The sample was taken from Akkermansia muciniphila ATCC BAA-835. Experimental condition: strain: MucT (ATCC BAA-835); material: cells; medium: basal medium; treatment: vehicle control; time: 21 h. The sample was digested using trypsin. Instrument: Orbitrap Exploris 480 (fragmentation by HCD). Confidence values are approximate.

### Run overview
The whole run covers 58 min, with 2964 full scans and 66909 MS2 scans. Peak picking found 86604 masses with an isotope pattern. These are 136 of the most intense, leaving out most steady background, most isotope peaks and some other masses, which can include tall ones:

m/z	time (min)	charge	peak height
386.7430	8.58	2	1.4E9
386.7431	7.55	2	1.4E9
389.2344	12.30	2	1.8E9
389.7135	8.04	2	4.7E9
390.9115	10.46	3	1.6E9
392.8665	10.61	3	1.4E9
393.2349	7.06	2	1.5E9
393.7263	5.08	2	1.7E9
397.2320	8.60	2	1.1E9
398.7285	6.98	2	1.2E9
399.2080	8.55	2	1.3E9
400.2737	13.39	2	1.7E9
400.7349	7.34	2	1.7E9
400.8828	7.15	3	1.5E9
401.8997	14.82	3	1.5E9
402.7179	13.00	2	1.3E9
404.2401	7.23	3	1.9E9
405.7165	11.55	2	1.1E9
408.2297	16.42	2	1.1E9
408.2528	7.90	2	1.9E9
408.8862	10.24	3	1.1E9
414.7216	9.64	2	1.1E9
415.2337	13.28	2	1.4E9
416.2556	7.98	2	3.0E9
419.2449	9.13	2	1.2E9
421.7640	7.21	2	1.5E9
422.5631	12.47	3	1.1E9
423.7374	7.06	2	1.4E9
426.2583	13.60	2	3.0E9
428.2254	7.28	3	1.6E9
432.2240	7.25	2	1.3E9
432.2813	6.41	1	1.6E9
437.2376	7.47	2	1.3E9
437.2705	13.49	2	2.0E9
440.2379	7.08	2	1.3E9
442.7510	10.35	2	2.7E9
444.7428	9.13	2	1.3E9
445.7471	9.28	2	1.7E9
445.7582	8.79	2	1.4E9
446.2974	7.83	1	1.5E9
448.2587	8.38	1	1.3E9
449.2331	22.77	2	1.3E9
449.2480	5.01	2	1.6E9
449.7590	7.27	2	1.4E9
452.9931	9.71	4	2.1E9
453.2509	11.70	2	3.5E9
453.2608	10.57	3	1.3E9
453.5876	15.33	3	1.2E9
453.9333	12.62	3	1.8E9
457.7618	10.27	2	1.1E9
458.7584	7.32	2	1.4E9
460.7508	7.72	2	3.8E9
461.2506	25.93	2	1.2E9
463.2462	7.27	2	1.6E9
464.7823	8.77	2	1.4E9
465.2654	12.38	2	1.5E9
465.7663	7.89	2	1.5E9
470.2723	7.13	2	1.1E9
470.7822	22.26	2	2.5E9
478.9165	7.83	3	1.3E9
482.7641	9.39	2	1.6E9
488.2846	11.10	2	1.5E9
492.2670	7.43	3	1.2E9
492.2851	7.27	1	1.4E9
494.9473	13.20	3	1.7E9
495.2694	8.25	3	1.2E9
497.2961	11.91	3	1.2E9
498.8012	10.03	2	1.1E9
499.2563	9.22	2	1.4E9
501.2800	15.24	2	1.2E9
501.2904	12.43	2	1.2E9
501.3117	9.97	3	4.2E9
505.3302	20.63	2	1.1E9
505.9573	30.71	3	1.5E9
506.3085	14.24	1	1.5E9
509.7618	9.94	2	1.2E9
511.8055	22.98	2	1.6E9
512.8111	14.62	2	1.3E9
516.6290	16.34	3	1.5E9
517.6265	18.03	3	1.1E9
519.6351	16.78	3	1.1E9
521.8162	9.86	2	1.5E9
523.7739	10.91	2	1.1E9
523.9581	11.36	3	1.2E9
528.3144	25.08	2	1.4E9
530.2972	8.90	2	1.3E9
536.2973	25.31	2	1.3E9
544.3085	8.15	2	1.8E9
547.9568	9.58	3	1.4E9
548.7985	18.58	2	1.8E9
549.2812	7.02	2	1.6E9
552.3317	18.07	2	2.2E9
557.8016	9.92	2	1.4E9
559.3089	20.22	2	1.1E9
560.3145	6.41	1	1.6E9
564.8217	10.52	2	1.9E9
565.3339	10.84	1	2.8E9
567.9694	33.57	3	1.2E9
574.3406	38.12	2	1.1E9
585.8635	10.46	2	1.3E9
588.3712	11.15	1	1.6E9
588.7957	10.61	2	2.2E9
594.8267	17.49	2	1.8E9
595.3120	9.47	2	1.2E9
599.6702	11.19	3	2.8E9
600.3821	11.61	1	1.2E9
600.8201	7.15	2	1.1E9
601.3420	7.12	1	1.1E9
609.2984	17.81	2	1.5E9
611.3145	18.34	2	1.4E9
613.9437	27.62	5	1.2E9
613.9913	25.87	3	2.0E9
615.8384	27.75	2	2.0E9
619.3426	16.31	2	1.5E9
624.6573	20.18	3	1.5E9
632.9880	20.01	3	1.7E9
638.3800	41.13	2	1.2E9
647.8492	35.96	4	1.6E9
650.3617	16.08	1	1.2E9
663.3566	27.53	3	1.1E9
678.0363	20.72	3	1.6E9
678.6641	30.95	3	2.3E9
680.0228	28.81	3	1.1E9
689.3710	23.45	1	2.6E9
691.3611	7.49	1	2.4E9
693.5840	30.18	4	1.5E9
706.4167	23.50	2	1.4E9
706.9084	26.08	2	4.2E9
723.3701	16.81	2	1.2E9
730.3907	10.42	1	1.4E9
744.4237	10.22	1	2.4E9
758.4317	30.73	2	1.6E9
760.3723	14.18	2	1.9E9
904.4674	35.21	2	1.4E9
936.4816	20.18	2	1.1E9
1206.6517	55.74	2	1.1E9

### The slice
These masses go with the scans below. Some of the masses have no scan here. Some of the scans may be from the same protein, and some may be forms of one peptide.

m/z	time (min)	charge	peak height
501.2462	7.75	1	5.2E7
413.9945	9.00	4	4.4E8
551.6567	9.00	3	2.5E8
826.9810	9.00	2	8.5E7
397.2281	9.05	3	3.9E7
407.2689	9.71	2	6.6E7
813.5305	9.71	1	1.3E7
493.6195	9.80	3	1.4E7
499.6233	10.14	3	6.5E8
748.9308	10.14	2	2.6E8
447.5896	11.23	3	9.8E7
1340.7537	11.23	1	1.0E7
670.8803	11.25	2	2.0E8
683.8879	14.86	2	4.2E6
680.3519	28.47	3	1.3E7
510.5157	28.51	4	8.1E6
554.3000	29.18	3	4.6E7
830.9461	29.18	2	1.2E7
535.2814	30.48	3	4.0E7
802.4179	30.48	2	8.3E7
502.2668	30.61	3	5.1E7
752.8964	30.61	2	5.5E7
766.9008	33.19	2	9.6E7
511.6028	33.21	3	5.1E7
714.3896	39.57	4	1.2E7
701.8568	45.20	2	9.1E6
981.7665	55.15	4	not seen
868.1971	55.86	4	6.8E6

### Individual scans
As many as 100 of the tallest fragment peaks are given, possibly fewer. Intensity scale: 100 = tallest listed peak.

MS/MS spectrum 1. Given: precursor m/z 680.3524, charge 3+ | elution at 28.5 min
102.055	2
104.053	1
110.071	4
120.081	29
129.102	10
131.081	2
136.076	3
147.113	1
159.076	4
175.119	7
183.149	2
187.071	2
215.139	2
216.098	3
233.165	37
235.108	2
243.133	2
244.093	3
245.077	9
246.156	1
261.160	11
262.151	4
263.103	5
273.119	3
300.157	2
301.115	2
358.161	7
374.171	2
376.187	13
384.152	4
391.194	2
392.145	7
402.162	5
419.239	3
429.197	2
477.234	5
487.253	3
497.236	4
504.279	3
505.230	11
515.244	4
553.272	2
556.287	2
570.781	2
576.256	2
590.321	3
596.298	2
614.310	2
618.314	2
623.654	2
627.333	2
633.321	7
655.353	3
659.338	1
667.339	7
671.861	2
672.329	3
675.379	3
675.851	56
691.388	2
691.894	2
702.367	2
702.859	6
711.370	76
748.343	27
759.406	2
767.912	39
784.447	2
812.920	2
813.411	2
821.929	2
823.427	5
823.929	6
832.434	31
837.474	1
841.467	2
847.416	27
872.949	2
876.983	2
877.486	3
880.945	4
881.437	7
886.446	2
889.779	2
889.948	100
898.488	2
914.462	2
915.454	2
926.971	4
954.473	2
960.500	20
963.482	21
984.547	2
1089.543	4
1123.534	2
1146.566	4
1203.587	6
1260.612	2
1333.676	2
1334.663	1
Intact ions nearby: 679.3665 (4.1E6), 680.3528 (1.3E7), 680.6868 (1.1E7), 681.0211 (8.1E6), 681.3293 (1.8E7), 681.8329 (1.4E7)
Annotation:
175.119 → y1
553.272 → y5
837.474 → y7
419.239 → y7++
570.781 → y10++
675.851 → y12++
711.370 → y13++
767.912 → y14++
832.434 → y15++
889.948 → y16++
963.482 → y17++
261.160 → b2
376.187 → b3
505.230 → b4
618.314 → b5
1123.534 → y10-NH3
1333.676 → y12-NH3
667.339 → y12-NH3++
702.367 → y13-H2O++
702.859 → y13-NH3++
759.406 → y14-NH3++
823.427 → y15-H2O++
880.945 → y16-H2O++
881.437 → y16-NH3++
954.473 → y17-H2O++
233.165 → a2
477.234 → a4
590.321 → a5
215.139 → internal EI-CO
235.108 → internal FD-CO
243.133 → internal EI
245.077 → internal DE
263.103 → internal FD
358.161 → internal DEI
392.145 → internal FDE
429.197 → internal DEIA
102.055 → Imm-E
120.081 → Imm-F
136.076 → Imm-Y
823.929 → y15-H2O++ 13C
Sequences that fit:
1. LFDEIAPLCAERKGGYTR 99%
Protein: Large ribosomal subunit protein bL17 (rplQ, B2UL54)
Probable second peptide in the scan: TGGGELVDELESR [z=2] - b2 159.076, b3 216.098, y2 262.151, b4 273.119, y3 391.194, b5 402.162, y4 504.279, b6 515.244, y5 633.321, y6 748.343, y7 847.416, y8 960.500, y9 1089.543, y10 1146.566, y11 1203.587, y12 1260.612

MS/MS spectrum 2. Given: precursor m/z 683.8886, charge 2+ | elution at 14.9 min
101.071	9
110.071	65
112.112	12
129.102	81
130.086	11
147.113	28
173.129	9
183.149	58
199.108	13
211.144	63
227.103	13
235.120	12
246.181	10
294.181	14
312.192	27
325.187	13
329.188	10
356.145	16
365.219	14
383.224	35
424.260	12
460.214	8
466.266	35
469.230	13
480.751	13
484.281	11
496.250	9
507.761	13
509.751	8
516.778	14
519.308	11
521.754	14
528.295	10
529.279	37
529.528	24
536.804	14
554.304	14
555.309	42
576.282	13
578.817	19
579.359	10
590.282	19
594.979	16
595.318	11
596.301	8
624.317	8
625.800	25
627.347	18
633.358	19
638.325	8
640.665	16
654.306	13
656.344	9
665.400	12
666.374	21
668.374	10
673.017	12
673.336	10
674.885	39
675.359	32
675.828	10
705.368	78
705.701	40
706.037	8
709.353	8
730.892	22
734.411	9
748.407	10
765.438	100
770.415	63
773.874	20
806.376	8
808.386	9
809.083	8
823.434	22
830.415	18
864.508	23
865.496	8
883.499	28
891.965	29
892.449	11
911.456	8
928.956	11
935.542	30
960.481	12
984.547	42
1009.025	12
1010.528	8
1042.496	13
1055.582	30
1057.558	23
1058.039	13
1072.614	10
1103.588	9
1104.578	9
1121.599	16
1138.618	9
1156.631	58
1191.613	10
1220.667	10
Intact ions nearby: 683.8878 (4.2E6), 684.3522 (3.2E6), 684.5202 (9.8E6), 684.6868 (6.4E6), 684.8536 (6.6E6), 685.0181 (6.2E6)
Annotation:
147.113 → y1
246.181 → y2
519.308 → y5
633.358 → y6
770.415 → y7
883.499 → y8
984.547 → y9
1055.582 → y10
528.295 → y10++
1156.631 → y11
578.817 → y11++
211.144 → b2
312.192 → b3
383.224 → b4
484.281 → b5
734.411 → b7
1121.599 → b11
1220.667 → b12
129.102 → y1-H2O
130.086 → y1-NH3
865.496 → y8-H2O
1138.618 → y11-H2O
294.181 → b3-H2O
365.219 → b4-H2O
466.266 → b5-H2O
516.778 → b10-H2O++
1103.588 → b11-H2O
1104.578 → b11-NH3
112.112 → a1
183.149 → a2
674.885 → p-H2O++
110.071 → Imm-H
Sequences that fit:
1. [+26.0157]-LATATIHNTTAVK 40%
Protein: Large ribosomal subunit protein bL17 (rplQ, B2UL54), if the peptide is right

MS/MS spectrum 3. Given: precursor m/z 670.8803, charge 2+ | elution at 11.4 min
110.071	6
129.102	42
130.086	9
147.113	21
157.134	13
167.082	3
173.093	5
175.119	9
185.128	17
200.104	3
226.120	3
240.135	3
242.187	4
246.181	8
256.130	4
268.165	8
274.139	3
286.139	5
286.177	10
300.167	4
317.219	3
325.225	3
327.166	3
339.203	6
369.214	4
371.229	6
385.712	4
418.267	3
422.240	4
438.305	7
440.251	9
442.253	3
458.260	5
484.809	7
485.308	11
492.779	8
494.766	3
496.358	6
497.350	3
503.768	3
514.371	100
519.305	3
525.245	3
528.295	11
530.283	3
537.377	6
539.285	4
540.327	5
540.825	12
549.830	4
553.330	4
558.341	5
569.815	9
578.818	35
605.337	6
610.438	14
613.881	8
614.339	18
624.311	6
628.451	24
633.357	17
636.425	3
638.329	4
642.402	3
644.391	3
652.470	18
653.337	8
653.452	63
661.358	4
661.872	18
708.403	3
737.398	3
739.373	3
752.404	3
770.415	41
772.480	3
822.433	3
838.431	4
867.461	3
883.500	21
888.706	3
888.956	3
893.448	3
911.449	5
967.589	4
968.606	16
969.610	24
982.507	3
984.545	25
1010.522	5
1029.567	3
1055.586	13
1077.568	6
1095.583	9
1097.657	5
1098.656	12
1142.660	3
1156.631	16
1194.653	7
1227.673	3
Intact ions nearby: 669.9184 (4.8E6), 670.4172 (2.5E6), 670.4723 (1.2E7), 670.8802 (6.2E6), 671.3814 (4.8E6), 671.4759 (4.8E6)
Annotation:
147.113 → y1
246.181 → y2
317.219 → y3
418.267 → y4
633.357 → y6
770.415 → y7
385.712 → y7++
883.500 → y8
442.253 → y8++
984.545 → y9
492.779 → y9++
1055.586 → y10
528.295 → y10++
1156.631 → y11
578.818 → y11++
1227.673 → y12
614.339 → y12++
185.128 → b2
286.177 → b3
458.260 → b5
708.403 → b7
1095.583 → b11
1194.653 → b12
129.102 → y1-H2O
130.086 → y1-NH3
752.404 → y7-H2O
569.815 → y11-H2O++
605.337 → y12-H2O++
268.165 → b3-H2O
339.203 → b4-H2O
440.251 → b5-H2O
553.330 → b6-H2O
503.768 → b10-H2O++
1077.568 → b11-H2O
539.285 → b11-H2O++
157.134 → a2
661.872 → p-H2O++
173.093 → internal AT
256.130 → internal TAT-H2O
274.139 → internal TAT
110.071 → Imm-H
Sequences that fit:
1. LATATIHNTTAVK 99%
Protein: Large ribosomal subunit protein bL17 (rplQ, B2UL54)

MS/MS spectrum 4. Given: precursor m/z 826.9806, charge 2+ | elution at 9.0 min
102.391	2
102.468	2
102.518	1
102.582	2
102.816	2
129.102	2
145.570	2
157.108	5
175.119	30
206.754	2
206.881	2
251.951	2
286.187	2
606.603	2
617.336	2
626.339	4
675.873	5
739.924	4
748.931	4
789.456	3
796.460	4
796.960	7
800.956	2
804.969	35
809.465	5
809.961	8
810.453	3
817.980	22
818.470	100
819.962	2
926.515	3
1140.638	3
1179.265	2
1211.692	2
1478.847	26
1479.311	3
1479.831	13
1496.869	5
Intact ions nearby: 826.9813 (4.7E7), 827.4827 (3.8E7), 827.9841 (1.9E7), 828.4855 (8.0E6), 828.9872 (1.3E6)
Annotation:
175.119 → y1
789.456 → y7
926.515 → y8
1140.638 → y10
1211.692 → y11
1496.869 → y14
748.931 → y14++
626.339 → b12++
675.873 → b13++
1478.847 → b14
739.924 → b14++
157.108 → y1-H2O
286.187 → y2-NH3
1479.831 → y14-NH3
617.336 → b12-H2O++
817.980 → p-H2O++
818.470 → p-NH3++
Sequences that fit:
1. RLATATIHNTTAVKR 99%
Protein: Large ribosomal subunit protein bL17 (rplQ, B2UL54)

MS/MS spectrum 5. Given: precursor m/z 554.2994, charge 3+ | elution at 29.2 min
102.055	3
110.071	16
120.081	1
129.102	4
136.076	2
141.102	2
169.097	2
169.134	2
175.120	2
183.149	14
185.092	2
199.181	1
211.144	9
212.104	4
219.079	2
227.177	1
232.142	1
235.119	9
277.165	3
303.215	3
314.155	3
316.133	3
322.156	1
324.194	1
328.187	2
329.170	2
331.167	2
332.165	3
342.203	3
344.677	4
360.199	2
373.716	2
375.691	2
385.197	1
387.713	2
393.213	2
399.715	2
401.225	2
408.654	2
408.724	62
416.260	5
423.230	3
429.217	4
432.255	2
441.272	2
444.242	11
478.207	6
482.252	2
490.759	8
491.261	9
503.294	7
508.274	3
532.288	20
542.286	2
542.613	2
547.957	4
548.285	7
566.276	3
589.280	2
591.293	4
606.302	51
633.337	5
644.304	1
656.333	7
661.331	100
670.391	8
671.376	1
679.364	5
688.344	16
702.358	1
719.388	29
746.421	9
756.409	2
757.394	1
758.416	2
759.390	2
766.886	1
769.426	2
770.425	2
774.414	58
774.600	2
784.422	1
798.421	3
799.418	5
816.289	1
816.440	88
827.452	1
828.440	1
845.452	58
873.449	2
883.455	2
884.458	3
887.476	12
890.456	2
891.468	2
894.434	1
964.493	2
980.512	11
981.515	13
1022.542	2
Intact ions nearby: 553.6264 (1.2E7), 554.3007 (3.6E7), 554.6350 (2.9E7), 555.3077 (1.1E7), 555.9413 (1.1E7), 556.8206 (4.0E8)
Annotation:
303.215 → y2
432.255 → y3
503.294 → y4
606.302 → y5
719.388 → y6
360.199 → y6++
816.440 → y7
408.724 → y7++
887.476 → y8
444.242 → y8++
532.288 → b4
661.331 → b5
331.167 → b5++
774.414 → b6
387.713 → b6++
845.452 → b7
423.230 → b7++
129.102 → y1-H2O
589.280 → y5-NH3
702.358 → y6-NH3
799.418 → y7-NH3
399.715 → y7-H2O++
644.304 → b5-NH3
756.409 → b6-H2O
757.394 → b6-NH3
633.337 → a5
746.421 → a6
141.102 → internal AP-CO
169.097 → internal AP
183.149 → internal PL-CO
211.144 → internal PL
314.155 → internal PLC
102.055 → Imm-E
120.081 → Imm-F
Sequences that fit:
1. RLFDEIAPLCAERK 99%
Protein: Large ribosomal subunit protein bL17 (rplQ, B2UL54)

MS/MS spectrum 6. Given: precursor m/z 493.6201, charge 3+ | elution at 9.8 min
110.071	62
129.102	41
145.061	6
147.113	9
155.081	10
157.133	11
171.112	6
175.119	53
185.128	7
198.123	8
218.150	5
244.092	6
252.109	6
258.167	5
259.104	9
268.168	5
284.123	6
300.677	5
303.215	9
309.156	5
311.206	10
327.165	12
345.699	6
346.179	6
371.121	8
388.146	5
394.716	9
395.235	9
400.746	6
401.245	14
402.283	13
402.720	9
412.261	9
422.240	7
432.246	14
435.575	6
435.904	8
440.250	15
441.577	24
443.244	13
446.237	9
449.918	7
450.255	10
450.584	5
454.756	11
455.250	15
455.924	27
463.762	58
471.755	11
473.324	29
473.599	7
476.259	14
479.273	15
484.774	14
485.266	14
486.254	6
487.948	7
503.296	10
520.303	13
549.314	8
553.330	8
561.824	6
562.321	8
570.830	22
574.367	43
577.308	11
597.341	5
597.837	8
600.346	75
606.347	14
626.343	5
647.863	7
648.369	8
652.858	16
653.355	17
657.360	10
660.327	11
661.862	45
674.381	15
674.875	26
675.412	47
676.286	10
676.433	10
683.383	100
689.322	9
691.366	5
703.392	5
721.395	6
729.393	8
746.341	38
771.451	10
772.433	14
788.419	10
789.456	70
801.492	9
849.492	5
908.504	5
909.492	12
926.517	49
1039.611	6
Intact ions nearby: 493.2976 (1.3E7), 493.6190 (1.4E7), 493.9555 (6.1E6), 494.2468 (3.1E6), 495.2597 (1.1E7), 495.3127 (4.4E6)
Against scan 3, the neutral mass is about 138.09 Da heavier. Recurring here: that scan's b2. Moved by the same mass, divided by the ion's charge: scan 3's y11++ to 647.863 (y12++ here), y12++ to 683.383 (y13++ here).
Annotation:
175.119 → y1
303.215 → y2
402.283 → y3
473.324 → y4
574.367 → y5
675.412 → y6
789.456 → y7
395.235 → y7++
926.517 → y8
463.762 → y8++
1039.611 → y9
520.303 → y9++
570.830 → y10++
606.347 → y11++
647.863 → y12++
432.246 → y12+++
683.383 → y13++
455.924 → y13+++
185.128 → b2
268.168 → b3
440.250 → b5
553.330 → b6
345.699 → b7++
402.720 → b8++
771.451 → y7-H2O
772.433 → y7-NH3
908.504 → y8-H2O
909.492 → y8-NH3
454.756 → y8-H2O++
455.250 → y8-NH3++
561.824 → y10-H2O++
562.321 → y10-NH3++
597.341 → y11-H2O++
597.837 → y11-NH3++
674.381 → y13-H2O++
674.875 → y13-NH3++
422.240 → b5-H2O
157.133 → a2
487.948 → p-NH3+++
155.081 → internal AT[-18.0106]
171.112 → internal AV
252.109 → internal HN
327.165 → internal AT[-18.0106]AT
110.071 → Imm-H
648.369 → y12++ 13C
Sequences that fit:
1. LAT[-18.0106]ATIHNTTAVKR 75%
2. LATAT[-18.0106]IHNTTAVKR 15%
Protein: Large ribosomal subunit protein bL17 (rplQ, B2UL54)

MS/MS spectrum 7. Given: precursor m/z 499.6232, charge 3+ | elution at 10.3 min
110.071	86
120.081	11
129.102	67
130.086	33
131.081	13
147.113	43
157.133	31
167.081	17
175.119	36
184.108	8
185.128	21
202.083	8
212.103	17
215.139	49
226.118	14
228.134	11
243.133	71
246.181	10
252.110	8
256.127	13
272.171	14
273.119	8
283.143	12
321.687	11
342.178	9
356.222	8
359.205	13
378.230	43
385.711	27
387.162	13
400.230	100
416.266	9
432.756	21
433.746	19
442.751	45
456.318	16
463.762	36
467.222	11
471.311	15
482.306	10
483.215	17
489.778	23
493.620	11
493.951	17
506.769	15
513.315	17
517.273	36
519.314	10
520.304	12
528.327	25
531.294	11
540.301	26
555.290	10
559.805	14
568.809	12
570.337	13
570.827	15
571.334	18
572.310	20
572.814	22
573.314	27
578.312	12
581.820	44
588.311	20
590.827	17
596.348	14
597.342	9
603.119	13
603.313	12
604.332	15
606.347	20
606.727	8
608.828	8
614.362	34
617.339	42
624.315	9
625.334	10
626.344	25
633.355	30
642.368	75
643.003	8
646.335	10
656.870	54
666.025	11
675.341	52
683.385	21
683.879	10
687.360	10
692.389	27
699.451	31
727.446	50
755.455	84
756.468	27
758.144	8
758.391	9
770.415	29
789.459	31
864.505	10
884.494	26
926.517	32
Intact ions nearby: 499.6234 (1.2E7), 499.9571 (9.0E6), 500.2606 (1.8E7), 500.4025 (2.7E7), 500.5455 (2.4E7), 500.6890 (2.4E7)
Relative to scan 4, this peptide measures about 156.10 Da lighter. The peaks in common include scan 4's b12++. Shifted by that mass: that scan's y7 to 633.355 (y6 here), y8 to 770.415 (y7 here).
Annotation:
147.113 → y1
246.181 → y2
519.314 → y5
633.355 → y6
770.415 → y7
385.711 → y7++
513.315 → b5
614.362 → b6
727.446 → b7
864.505 → b8
432.756 → b8++
489.778 → b9++
540.301 → b10++
590.827 → b11++
626.344 → b12++
129.102 → y1-H2O
130.086 → y1-NH3
596.348 → b6-H2O
597.342 → b6-NH3
531.294 → b10-H2O++
581.820 → b11-H2O++
617.339 → b12-H2O++
699.451 → a7
493.620 → p-H2O+++
493.951 → p-NH3+++
110.071 → Imm-H
Sequences that fit:
1. RLATATIHNTTAVK 98%
Protein: Large ribosomal subunit protein bL17 (rplQ, B2UL54)

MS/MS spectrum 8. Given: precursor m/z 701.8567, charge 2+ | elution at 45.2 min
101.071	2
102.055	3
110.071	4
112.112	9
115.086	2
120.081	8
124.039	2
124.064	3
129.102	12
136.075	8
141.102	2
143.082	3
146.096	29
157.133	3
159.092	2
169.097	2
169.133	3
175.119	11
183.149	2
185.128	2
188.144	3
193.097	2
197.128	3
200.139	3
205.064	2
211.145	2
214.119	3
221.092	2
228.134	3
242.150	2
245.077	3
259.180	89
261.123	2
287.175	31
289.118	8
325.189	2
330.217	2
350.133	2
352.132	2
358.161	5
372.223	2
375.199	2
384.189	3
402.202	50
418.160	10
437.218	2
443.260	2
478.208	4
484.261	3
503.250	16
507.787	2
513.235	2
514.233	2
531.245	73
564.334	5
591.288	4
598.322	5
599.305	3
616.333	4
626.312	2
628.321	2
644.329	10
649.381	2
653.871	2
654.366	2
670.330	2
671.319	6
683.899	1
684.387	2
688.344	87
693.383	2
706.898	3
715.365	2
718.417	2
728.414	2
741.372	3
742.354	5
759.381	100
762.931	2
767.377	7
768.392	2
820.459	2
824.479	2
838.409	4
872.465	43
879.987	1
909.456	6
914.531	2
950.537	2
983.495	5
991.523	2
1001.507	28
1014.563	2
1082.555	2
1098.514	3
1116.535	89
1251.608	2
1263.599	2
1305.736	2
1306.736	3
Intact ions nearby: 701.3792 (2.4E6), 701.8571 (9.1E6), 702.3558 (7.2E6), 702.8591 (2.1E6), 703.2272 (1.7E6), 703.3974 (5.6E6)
Annotation:
175.119 → y1
375.199 → y3
478.208 → y4
591.288 → y5
688.344 → y6
759.381 → y7
872.465 → y8
1001.507 → y9
1116.535 → y10
1263.599 → y11
287.175 → b2
402.202 → b3
531.245 → b4
644.329 → b5
715.365 → b6
670.330 → y6-H2O
671.319 → y6-NH3
741.372 → y7-H2O
742.354 → y7-NH3
983.495 → y9-H2O
1098.514 → y10-H2O
384.189 → b3-H2O
513.235 → b4-H2O
626.312 → b5-H2O
112.112 → a1
259.180 → a2
503.250 → a4
616.333 → a5
141.102 → internal AP-CO
157.133 → internal IA-CO
169.097 → internal AP
183.149 → internal PL-CO
185.128 → internal IA
211.145 → internal PL
245.077 → internal DE
358.161 → internal DEI
514.233 → internal PLCAE
102.055 → Imm-E
120.081 → Imm-F
Sequences that fit:
1. [+26.0157]-LFDEIAPLCAER 85%
Protein: Large ribosomal subunit protein bL17 (rplQ, B2UL54)

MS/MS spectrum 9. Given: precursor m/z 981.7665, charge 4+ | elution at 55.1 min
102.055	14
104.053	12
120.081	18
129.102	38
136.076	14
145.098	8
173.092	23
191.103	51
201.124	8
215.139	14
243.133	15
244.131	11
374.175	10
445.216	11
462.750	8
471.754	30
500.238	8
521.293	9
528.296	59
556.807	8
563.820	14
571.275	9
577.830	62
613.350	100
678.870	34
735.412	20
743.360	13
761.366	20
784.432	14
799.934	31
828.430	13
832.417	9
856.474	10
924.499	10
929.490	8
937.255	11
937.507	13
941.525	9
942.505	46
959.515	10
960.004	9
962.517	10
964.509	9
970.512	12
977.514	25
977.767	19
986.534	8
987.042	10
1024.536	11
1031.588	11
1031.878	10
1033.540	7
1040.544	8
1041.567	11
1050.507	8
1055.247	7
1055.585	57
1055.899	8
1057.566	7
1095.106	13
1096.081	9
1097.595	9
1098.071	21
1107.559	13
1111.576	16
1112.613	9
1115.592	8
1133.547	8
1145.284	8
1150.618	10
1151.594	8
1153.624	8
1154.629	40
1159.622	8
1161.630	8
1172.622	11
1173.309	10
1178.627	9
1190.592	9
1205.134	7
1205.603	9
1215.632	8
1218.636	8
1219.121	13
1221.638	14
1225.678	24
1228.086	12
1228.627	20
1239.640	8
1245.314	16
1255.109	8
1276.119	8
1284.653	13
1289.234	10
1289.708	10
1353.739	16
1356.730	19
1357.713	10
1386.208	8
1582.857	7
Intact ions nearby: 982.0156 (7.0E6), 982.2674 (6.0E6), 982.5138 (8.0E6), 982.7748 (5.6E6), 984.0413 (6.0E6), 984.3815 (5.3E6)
Annotation:
191.103 → y2
761.366 → y8
1050.507 → y20++
1284.653 → y24++
784.432 → b7
942.505 → b9
471.754 → b9++
1055.585 → b10
528.296 → b10++
577.830 → b11++
613.350 → b12++
1356.730 → b13
678.870 → b13++
735.412 → b14++
799.934 → b15++
856.474 → b16++
1353.739 → b25++
1178.627 → b33+++
1221.638 → b34+++
1245.314 → b35+++
173.092 → y2-H2O
244.131 → y3-H2O
743.360 → y8-H2O
1219.121 → y23-H2O++
924.499 → b9-H2O
462.750 → b9-H2O++
977.514 → p-NH3++++
215.139 → internal LT
243.133 → internal IE
374.175 → internal MIE
500.238 → internal PATTE
571.275 → internal PATTEA
102.055 → Imm-E
104.053 → Imm-M
977.767 → p-NH3++++ 13C
Sequences that fit:
1. LGQRLTDSALVAMIEIIDLPREAAEKEEAPATTEATA 90%
Protein: Large ribosomal subunit protein bL17 (rplQ, B2UL54)

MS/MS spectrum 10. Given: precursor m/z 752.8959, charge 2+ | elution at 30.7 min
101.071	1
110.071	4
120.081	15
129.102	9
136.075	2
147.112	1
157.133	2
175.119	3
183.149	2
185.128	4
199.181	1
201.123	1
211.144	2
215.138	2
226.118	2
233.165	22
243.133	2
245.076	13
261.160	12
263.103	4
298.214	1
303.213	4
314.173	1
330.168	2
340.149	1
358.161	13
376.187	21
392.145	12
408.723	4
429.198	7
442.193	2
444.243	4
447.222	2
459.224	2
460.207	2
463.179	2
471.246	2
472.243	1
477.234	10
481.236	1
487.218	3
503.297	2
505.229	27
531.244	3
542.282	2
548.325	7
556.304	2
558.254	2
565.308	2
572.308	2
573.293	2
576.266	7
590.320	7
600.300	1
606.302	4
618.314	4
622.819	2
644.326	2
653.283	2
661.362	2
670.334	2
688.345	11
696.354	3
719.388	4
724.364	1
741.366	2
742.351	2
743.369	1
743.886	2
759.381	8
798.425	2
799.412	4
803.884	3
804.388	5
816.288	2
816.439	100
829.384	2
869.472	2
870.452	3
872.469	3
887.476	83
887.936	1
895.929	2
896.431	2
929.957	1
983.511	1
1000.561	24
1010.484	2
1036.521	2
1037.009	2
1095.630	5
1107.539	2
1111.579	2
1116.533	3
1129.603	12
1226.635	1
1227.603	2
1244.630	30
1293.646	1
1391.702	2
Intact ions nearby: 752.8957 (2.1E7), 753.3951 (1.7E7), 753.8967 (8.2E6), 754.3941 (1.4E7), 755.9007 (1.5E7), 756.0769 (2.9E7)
Compared with scan 5, this peptide measures about 156.10 Da lighter. The peaks in common include scan 5's y2, y4, y5, y6, y7, y7++, y8 and y8++. Moved by the same mass: scan 5's b4 to 376.187 (b3 here), b5 to 505.229 (b4 here), b6 to 618.314 (b5 here).
Annotation:
147.112 → y1
303.213 → y2
503.297 → y4
606.302 → y5
719.388 → y6
816.439 → y7
408.723 → y7++
887.476 → y8
444.243 → y8++
1000.561 → y9
1129.603 → y10
565.308 → y10++
1244.630 → y11
622.819 → y11++
1391.702 → y12
696.354 → y12++
261.160 → b2
376.187 → b3
505.229 → b4
618.314 → b5
129.102 → y1-H2O
798.425 → y7-H2O
799.412 → y7-NH3
869.472 → y8-H2O
870.452 → y8-NH3
556.304 → y10-H2O++
1227.603 → y11-NH3
487.218 → b4-H2O
600.300 → b5-H2O
233.165 → a2
477.234 → a4
590.320 → a5
743.886 → p-H2O++
157.133 → internal IA-CO
183.149 → internal PL-CO
185.128 → internal IA
211.144 → internal PL
215.138 → internal EI-CO
243.133 → internal EI
245.076 → internal DE
263.103 → internal FD
314.173 → internal EIA
340.149 → internal DEI-H2O
358.161 → internal DEI
392.145 → internal FDE
429.198 → internal DEIA
670.334 → internal PLCAER
120.081 → Imm-F
Sequences that fit:
1. LFDEIAPLCAERK 99%
Protein: Large ribosomal subunit protein bL17 (rplQ, B2UL54)

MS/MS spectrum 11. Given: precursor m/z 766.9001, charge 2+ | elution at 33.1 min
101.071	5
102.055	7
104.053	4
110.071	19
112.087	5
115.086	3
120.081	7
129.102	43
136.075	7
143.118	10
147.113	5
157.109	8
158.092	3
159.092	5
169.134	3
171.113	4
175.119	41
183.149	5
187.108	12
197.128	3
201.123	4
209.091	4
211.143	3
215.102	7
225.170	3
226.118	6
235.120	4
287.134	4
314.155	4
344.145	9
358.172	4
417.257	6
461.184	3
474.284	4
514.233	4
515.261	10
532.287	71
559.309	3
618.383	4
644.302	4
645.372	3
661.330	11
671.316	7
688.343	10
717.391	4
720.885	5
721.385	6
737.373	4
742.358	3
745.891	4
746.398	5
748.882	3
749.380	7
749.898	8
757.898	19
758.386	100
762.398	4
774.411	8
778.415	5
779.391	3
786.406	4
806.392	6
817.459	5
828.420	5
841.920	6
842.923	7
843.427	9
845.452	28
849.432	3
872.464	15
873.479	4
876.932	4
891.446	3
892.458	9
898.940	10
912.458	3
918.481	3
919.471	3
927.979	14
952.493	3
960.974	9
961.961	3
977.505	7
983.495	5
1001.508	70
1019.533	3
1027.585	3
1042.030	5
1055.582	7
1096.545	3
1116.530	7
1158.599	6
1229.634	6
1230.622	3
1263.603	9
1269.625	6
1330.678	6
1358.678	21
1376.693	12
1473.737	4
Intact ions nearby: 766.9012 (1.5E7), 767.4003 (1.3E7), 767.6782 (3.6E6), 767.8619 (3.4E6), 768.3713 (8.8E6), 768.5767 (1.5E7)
Compared with scan 5, this peptide measures about 128.09 Da lighter. Shared peaks include scan 5's b4, b5, b6 and b7. Shifted by that mass: scan 5's y2 to 175.119 (y1 here), y7 to 688.343 (y6 here).
Annotation:
175.119 → y1
688.343 → y6
872.464 → y8
1001.508 → y9
1116.530 → y10
1263.603 → y11
1376.693 → y12
417.257 → b3
532.287 → b4
661.330 → b5
774.411 → b6
845.452 → b7
1055.582 → b9
1158.599 → b10
1229.634 → b11
1358.678 → b12
157.109 → y1-H2O
158.092 → y1-NH3
287.134 → y2-NH3
358.172 → y3-NH3
461.184 → y4-NH3
671.316 → y6-NH3
742.358 → y7-NH3
983.495 → y9-H2O
515.261 → b4-NH3
644.302 → b5-NH3
828.420 → b7-NH3
817.459 → a7
1330.678 → a12
757.898 → p-H2O++
758.386 → p-NH3++
183.149 → internal PL-CO
211.143 → internal PL
314.155 → internal PLC
514.233 → internal PLCAE
102.055 → Imm-E
112.087 → Imm-R-NH3
120.081 → Imm-F
Sequences that fit:
1. RLFDEIAPLCAER 99%
Protein: Large ribosomal subunit protein bL17 (rplQ, B2UL54)

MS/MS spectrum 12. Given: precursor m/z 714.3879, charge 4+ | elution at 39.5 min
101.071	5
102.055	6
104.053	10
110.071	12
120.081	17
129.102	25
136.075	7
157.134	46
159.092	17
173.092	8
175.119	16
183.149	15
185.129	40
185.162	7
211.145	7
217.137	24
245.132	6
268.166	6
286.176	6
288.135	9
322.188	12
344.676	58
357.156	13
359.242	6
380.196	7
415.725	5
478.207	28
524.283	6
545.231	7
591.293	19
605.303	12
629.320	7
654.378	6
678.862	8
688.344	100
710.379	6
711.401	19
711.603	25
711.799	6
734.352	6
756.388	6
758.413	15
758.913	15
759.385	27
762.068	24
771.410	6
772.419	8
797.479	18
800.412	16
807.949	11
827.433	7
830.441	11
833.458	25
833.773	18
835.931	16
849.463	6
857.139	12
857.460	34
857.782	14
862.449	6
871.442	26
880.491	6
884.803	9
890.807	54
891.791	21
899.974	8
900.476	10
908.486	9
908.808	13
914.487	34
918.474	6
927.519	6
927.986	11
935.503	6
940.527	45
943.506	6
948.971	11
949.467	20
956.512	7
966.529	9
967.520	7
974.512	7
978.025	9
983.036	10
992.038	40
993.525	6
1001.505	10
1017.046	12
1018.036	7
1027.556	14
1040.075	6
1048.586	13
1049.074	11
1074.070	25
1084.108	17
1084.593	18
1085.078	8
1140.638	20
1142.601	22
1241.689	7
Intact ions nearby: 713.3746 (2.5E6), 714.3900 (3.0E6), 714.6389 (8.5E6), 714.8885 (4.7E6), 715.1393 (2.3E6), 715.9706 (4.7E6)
Compared with scan 11, the neutral mass is about 1321.74 Da heavier. The peaks in common include scan 11's y1, y6 and y9.
Annotation:
175.119 → y1
478.207 → y4
591.293 → y5
688.344 → y6
344.676 → y6++
759.385 → y7
380.196 → y7++
1001.505 → y9
880.491 → y15++
966.529 → y17++
1017.046 → y18++
1074.070 → y19++
1142.601 → y20++
762.068 → y20+++
833.458 → y22+++
857.139 → y23+++
890.807 → y24+++
914.487 → y25+++
185.129 → b2
286.176 → b3
927.519 → b17++
992.038 → b18++
1048.586 → b19++
1084.108 → b20++
268.166 → b3-H2O
983.036 → b18-H2O++
1040.075 → b19-NH3++
157.134 → a2
173.092 → internal AT
183.149 → internal PL-CO
211.145 → internal PL
102.055 → Imm-E
110.071 → Imm-H
120.081 → Imm-F
Sequences that fit:
1. LATATIHNTTAVKRLFDEIAPLCAER 99%
Protein: Large ribosomal subunit protein bL17 (rplQ, B2UL54)

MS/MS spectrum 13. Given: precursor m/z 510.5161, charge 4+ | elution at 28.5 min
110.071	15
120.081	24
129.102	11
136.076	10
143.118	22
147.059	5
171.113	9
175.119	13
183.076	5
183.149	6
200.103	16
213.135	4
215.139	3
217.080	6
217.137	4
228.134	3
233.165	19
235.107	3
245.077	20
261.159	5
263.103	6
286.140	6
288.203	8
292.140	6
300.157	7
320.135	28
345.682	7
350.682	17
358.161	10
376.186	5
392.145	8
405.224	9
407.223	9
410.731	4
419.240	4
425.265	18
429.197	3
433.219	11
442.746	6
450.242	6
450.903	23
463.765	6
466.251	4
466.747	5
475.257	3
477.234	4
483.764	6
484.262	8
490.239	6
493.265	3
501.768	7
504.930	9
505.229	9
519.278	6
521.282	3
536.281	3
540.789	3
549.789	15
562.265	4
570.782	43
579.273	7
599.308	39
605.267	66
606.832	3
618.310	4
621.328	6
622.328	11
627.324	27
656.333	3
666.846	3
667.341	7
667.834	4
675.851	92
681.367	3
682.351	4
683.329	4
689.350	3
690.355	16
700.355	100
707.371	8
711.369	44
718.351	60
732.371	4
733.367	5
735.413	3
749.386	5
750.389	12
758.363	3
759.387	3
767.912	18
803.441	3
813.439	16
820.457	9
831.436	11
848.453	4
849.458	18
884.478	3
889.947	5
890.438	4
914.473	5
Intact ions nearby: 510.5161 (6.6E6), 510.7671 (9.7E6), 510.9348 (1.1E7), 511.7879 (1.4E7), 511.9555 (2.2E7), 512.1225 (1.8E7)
The same neutral mass as scan 1, in a different charge state and at about the same time. Shared peaks include scan 1's b5, y1, y7++, y10++, y12++, y13++, y14++ and y16++.
Annotation:
175.119 → y1
681.367 → y6
419.240 → y7++
483.764 → y8++
519.278 → y9++
570.782 → y10++
627.324 → y11++
675.851 → y12++
450.903 → y12+++
711.369 → y13++
767.912 → y14++
889.947 → y16++
261.159 → b2
376.186 → b3
505.229 → b4
618.310 → b5
689.350 → b6
562.265 → y10-NH3++
666.846 → y12-H2O++
667.341 → y12-NH3++
233.165 → a2
477.234 → a4
358.161 → internal DEI
392.145 → internal FDE
429.197 → internal DEIA
120.081 → Imm-F
136.076 → Imm-Y
Sequences that fit:
1. LFDEIAPLCAERKGGYTR 99%
Protein: Large ribosomal subunit protein bL17 (rplQ, B2UL54)

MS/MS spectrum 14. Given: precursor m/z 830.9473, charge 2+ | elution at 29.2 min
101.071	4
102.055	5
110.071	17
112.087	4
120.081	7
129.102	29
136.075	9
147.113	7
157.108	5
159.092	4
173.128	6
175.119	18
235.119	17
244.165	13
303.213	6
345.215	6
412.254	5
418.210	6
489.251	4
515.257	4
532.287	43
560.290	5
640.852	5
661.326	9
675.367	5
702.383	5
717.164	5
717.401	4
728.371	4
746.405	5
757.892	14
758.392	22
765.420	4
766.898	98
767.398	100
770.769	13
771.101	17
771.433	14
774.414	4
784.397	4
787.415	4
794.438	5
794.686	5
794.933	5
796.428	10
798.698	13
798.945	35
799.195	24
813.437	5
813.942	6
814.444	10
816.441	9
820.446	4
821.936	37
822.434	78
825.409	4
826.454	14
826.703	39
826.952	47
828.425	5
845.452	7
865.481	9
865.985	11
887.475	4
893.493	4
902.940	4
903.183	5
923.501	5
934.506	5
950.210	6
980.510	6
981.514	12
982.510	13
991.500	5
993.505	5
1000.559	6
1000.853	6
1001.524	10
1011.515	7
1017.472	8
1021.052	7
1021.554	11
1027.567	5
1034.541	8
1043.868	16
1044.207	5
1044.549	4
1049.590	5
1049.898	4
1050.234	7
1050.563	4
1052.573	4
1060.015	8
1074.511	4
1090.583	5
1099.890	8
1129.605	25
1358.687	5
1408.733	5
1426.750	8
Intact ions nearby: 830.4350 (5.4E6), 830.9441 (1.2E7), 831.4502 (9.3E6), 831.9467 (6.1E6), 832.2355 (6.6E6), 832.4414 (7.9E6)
The same neutral mass as scan 5, in a different charge state and at about the same time. The peaks in common include scan 5's b4, b5, b6, b7, y2, y7 and y8.
Annotation:
147.113 → y1
303.213 → y2
816.441 → y7
887.475 → y8
1000.559 → y9
1129.605 → y10
532.287 → b4
661.326 → b5
774.414 → b6
845.452 → b7
1358.687 → b12
757.892 → b13++
129.102 → y1-H2O
515.257 → b4-NH3
828.425 → b7-NH3
821.936 → p-H2O++
822.434 → p-NH3++
102.055 → Imm-E
112.087 → Imm-R-NH3
120.081 → Imm-F
758.392 → b13++ 13C
Sequences that fit:
1. RLFDEIAPLCAERK 90%
Protein: Large ribosomal subunit protein bL17 (rplQ, B2UL54)

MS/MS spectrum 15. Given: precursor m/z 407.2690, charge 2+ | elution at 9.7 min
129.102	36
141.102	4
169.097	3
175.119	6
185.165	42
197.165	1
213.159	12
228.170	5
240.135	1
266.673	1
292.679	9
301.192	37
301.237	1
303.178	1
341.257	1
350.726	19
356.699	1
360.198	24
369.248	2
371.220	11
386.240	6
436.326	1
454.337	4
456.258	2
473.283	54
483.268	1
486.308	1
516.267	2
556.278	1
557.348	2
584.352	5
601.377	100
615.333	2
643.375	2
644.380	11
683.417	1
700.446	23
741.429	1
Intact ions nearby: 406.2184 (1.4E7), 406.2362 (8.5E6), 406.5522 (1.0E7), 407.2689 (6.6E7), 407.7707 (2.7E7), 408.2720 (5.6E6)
Annotation:
175.119 → y1
303.178 → y2
360.198 → y3
473.283 → y4
601.377 → y5
301.192 → y5++
700.446 → y6
350.726 → y6++
213.159 → b2
341.257 → b3
454.337 → b4
456.258 → y4-NH3
584.352 → y5-NH3
292.679 → y5-NH3++
683.417 → y6-NH3
436.326 → b4-H2O
185.165 → a2
228.170 → internal VK
Sequences that fit:
1. IVKLGQR 99%
Protein: Large ribosomal subunit protein bL17 (rplQ, B2UL54)

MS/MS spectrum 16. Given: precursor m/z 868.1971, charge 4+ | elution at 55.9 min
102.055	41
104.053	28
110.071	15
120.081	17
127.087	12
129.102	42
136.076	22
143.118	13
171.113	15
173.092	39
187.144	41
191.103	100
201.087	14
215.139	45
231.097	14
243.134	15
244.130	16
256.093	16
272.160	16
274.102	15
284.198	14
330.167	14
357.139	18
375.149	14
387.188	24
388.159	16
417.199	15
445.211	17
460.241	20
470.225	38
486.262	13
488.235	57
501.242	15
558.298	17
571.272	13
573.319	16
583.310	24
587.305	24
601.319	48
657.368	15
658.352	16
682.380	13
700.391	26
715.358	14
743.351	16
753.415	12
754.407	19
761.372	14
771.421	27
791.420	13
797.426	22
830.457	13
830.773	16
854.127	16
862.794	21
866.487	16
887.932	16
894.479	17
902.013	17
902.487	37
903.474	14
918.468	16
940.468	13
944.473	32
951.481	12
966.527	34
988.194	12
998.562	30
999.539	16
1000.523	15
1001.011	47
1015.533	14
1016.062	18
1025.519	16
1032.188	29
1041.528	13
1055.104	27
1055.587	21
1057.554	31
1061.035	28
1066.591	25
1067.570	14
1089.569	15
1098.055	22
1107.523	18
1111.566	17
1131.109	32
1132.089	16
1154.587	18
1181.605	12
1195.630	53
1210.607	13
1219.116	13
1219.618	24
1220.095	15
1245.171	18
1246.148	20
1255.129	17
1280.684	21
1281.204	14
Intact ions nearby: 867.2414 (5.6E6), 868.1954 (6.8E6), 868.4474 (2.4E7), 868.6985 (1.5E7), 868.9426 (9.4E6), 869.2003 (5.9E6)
Relative to scan 9, this peptide measures about 454.28 Da lighter. The peaks in common include that scan's y2 and y8. Shifted by that mass: that scan's b9 to 488.235 (b5 here), b10 to 601.319 (b6 here).
Annotation:
191.103 → y2
761.372 → y8
887.932 → y17++
215.139 → b2
330.167 → b3
417.199 → b4
488.235 → b5
601.319 → b6
700.391 → b7
771.421 → b8
1015.533 → b10
173.092 → y2-H2O
244.130 → y3-H2O
743.351 → y8-H2O
1098.055 → y21-H2O++
1154.587 → y22-H2O++
1219.116 → y23-H2O++
1219.618 → y23-NH3++
470.225 → b5-H2O
583.310 → b6-H2O
682.380 → b7-H2O
753.415 → b8-H2O
1246.148 → b23-H2O++
187.144 → a2
460.241 → a5
256.093 → internal DSA-H2O
272.160 → internal SAL
274.102 → internal DSA
284.198 → internal ALV
375.149 → internal TDSA
387.188 → internal EKE
445.211 → internal AMIE
571.272 → internal PATTEA
102.055 → Imm-E
104.053 → Imm-M
Sequences that fit:
1. LTDSALVAMIEIIDLPREAAEKEEAPATTEATA 90%
Protein: Large ribosomal subunit protein bL17 (rplQ, B2UL54)

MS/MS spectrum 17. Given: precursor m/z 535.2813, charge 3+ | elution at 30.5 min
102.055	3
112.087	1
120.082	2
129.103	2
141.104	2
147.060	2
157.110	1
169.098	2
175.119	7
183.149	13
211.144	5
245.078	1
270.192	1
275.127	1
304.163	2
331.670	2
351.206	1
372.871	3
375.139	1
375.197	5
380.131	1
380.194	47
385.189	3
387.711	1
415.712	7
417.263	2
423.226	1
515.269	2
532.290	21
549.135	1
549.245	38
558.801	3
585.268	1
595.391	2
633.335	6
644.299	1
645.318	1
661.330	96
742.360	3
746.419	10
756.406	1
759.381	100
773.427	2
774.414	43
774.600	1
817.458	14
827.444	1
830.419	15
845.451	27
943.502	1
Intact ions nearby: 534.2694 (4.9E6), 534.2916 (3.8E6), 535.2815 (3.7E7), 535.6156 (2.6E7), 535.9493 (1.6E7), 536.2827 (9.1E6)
Against scan 11, the neutral mass is about 71.04 Da heavier. The peaks in common include that scan's b3, b4, b5, b6, b7 and y1. Shifted by that mass: that scan's y6 to 759.381, y8 to 943.502.
Annotation:
175.119 → y1
304.163 → y2
375.197 → y3
549.245 → y4
275.127 → y4++
331.670 → y5++
759.381 → y6
380.194 → y6++
830.419 → y7
415.712 → y7++
943.502 → y8
270.192 → b2
417.263 → b3
532.290 → b4
661.330 → b5
774.414 → b6
387.711 → b6++
845.451 → b7
423.226 → b7++
157.110 → y1-H2O
742.360 → y6-NH3
644.299 → b5-NH3
756.406 → b6-H2O
827.444 → b7-H2O
633.335 → a5
746.419 → a6
817.458 → a7
141.104 → internal AP-CO
169.098 → internal AP
183.149 → internal PL-CO
211.144 → internal PL
245.078 → internal DE
385.189 → internal PLC[+71.0371]
585.268 → internal PLC[+71.0371]AE
102.055 → Imm-E
112.087 → Imm-R-NH3
120.082 → Imm-F
Sequences that fit:
1. RLFDEIAPLC[+71.0371]AER 90%
Protein: Large ribosomal subunit protein bL17 (rplQ, B2UL54)

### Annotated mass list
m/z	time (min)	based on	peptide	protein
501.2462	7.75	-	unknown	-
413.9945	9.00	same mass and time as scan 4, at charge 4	RLATATIHNTTAVKR	rplQ
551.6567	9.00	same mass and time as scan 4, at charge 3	RLATATIHNTTAVKR	rplQ
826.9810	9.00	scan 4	RLATATIHNTTAVKR	rplQ
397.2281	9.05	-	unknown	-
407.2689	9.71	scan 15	IVKLGQR	rplQ
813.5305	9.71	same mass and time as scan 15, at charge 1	IVKLGQR	rplQ
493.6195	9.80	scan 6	LAT[-18.0106]ATIHNTTAVKR (site uncertain)	rplQ
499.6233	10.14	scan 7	RLATATIHNTTAVK	rplQ
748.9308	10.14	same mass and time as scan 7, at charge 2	RLATATIHNTTAVK	rplQ
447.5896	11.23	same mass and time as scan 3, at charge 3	LATATIHNTTAVK	rplQ
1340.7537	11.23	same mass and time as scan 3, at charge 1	LATATIHNTTAVK	rplQ
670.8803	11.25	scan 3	LATATIHNTTAVK	rplQ
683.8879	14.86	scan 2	[+26.0157]-LATATIHNTTAVK (only a guess)	rplQ, if the peptide is right
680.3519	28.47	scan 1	LFDEIAPLCAERKGGYTR	rplQ
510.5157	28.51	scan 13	LFDEIAPLCAERKGGYTR	rplQ
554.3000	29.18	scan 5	RLFDEIAPLCAERK	rplQ
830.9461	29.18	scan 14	RLFDEIAPLCAERK	rplQ
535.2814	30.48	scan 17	RLFDEIAPLC[+71.0371]AER	rplQ
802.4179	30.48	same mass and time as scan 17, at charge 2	RLFDEIAPLC[+71.0371]AER	rplQ
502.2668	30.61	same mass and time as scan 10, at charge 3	LFDEIAPLCAERK	rplQ
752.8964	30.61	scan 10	LFDEIAPLCAERK	rplQ
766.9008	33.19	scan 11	RLFDEIAPLCAER	rplQ
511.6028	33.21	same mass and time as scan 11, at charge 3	RLFDEIAPLCAER	rplQ
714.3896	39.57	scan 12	LATATIHNTTAVKRLFDEIAPLCAER	rplQ
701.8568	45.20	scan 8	[+26.0157]-LFDEIAPLCAER	rplQ
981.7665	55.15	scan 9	LGQRLTDSALVAMIEIIDLPREAAEKEEAPATTEATA	rplQ
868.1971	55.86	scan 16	LTDSALVAMIEIIDLPREAAEKEEAPATTEATA	rplQ

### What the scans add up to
- Scans 1, 3, 4, 5, 6, 7, 8, 9, 10, 11, 12, 13, 14, 15, 16 and 17: 13 peptides of Large ribosomal subunit protein bL17 (rplQ, B2UL54). These scans cover residues 64-136 of its 136 residues. Scan 2 may belong here too.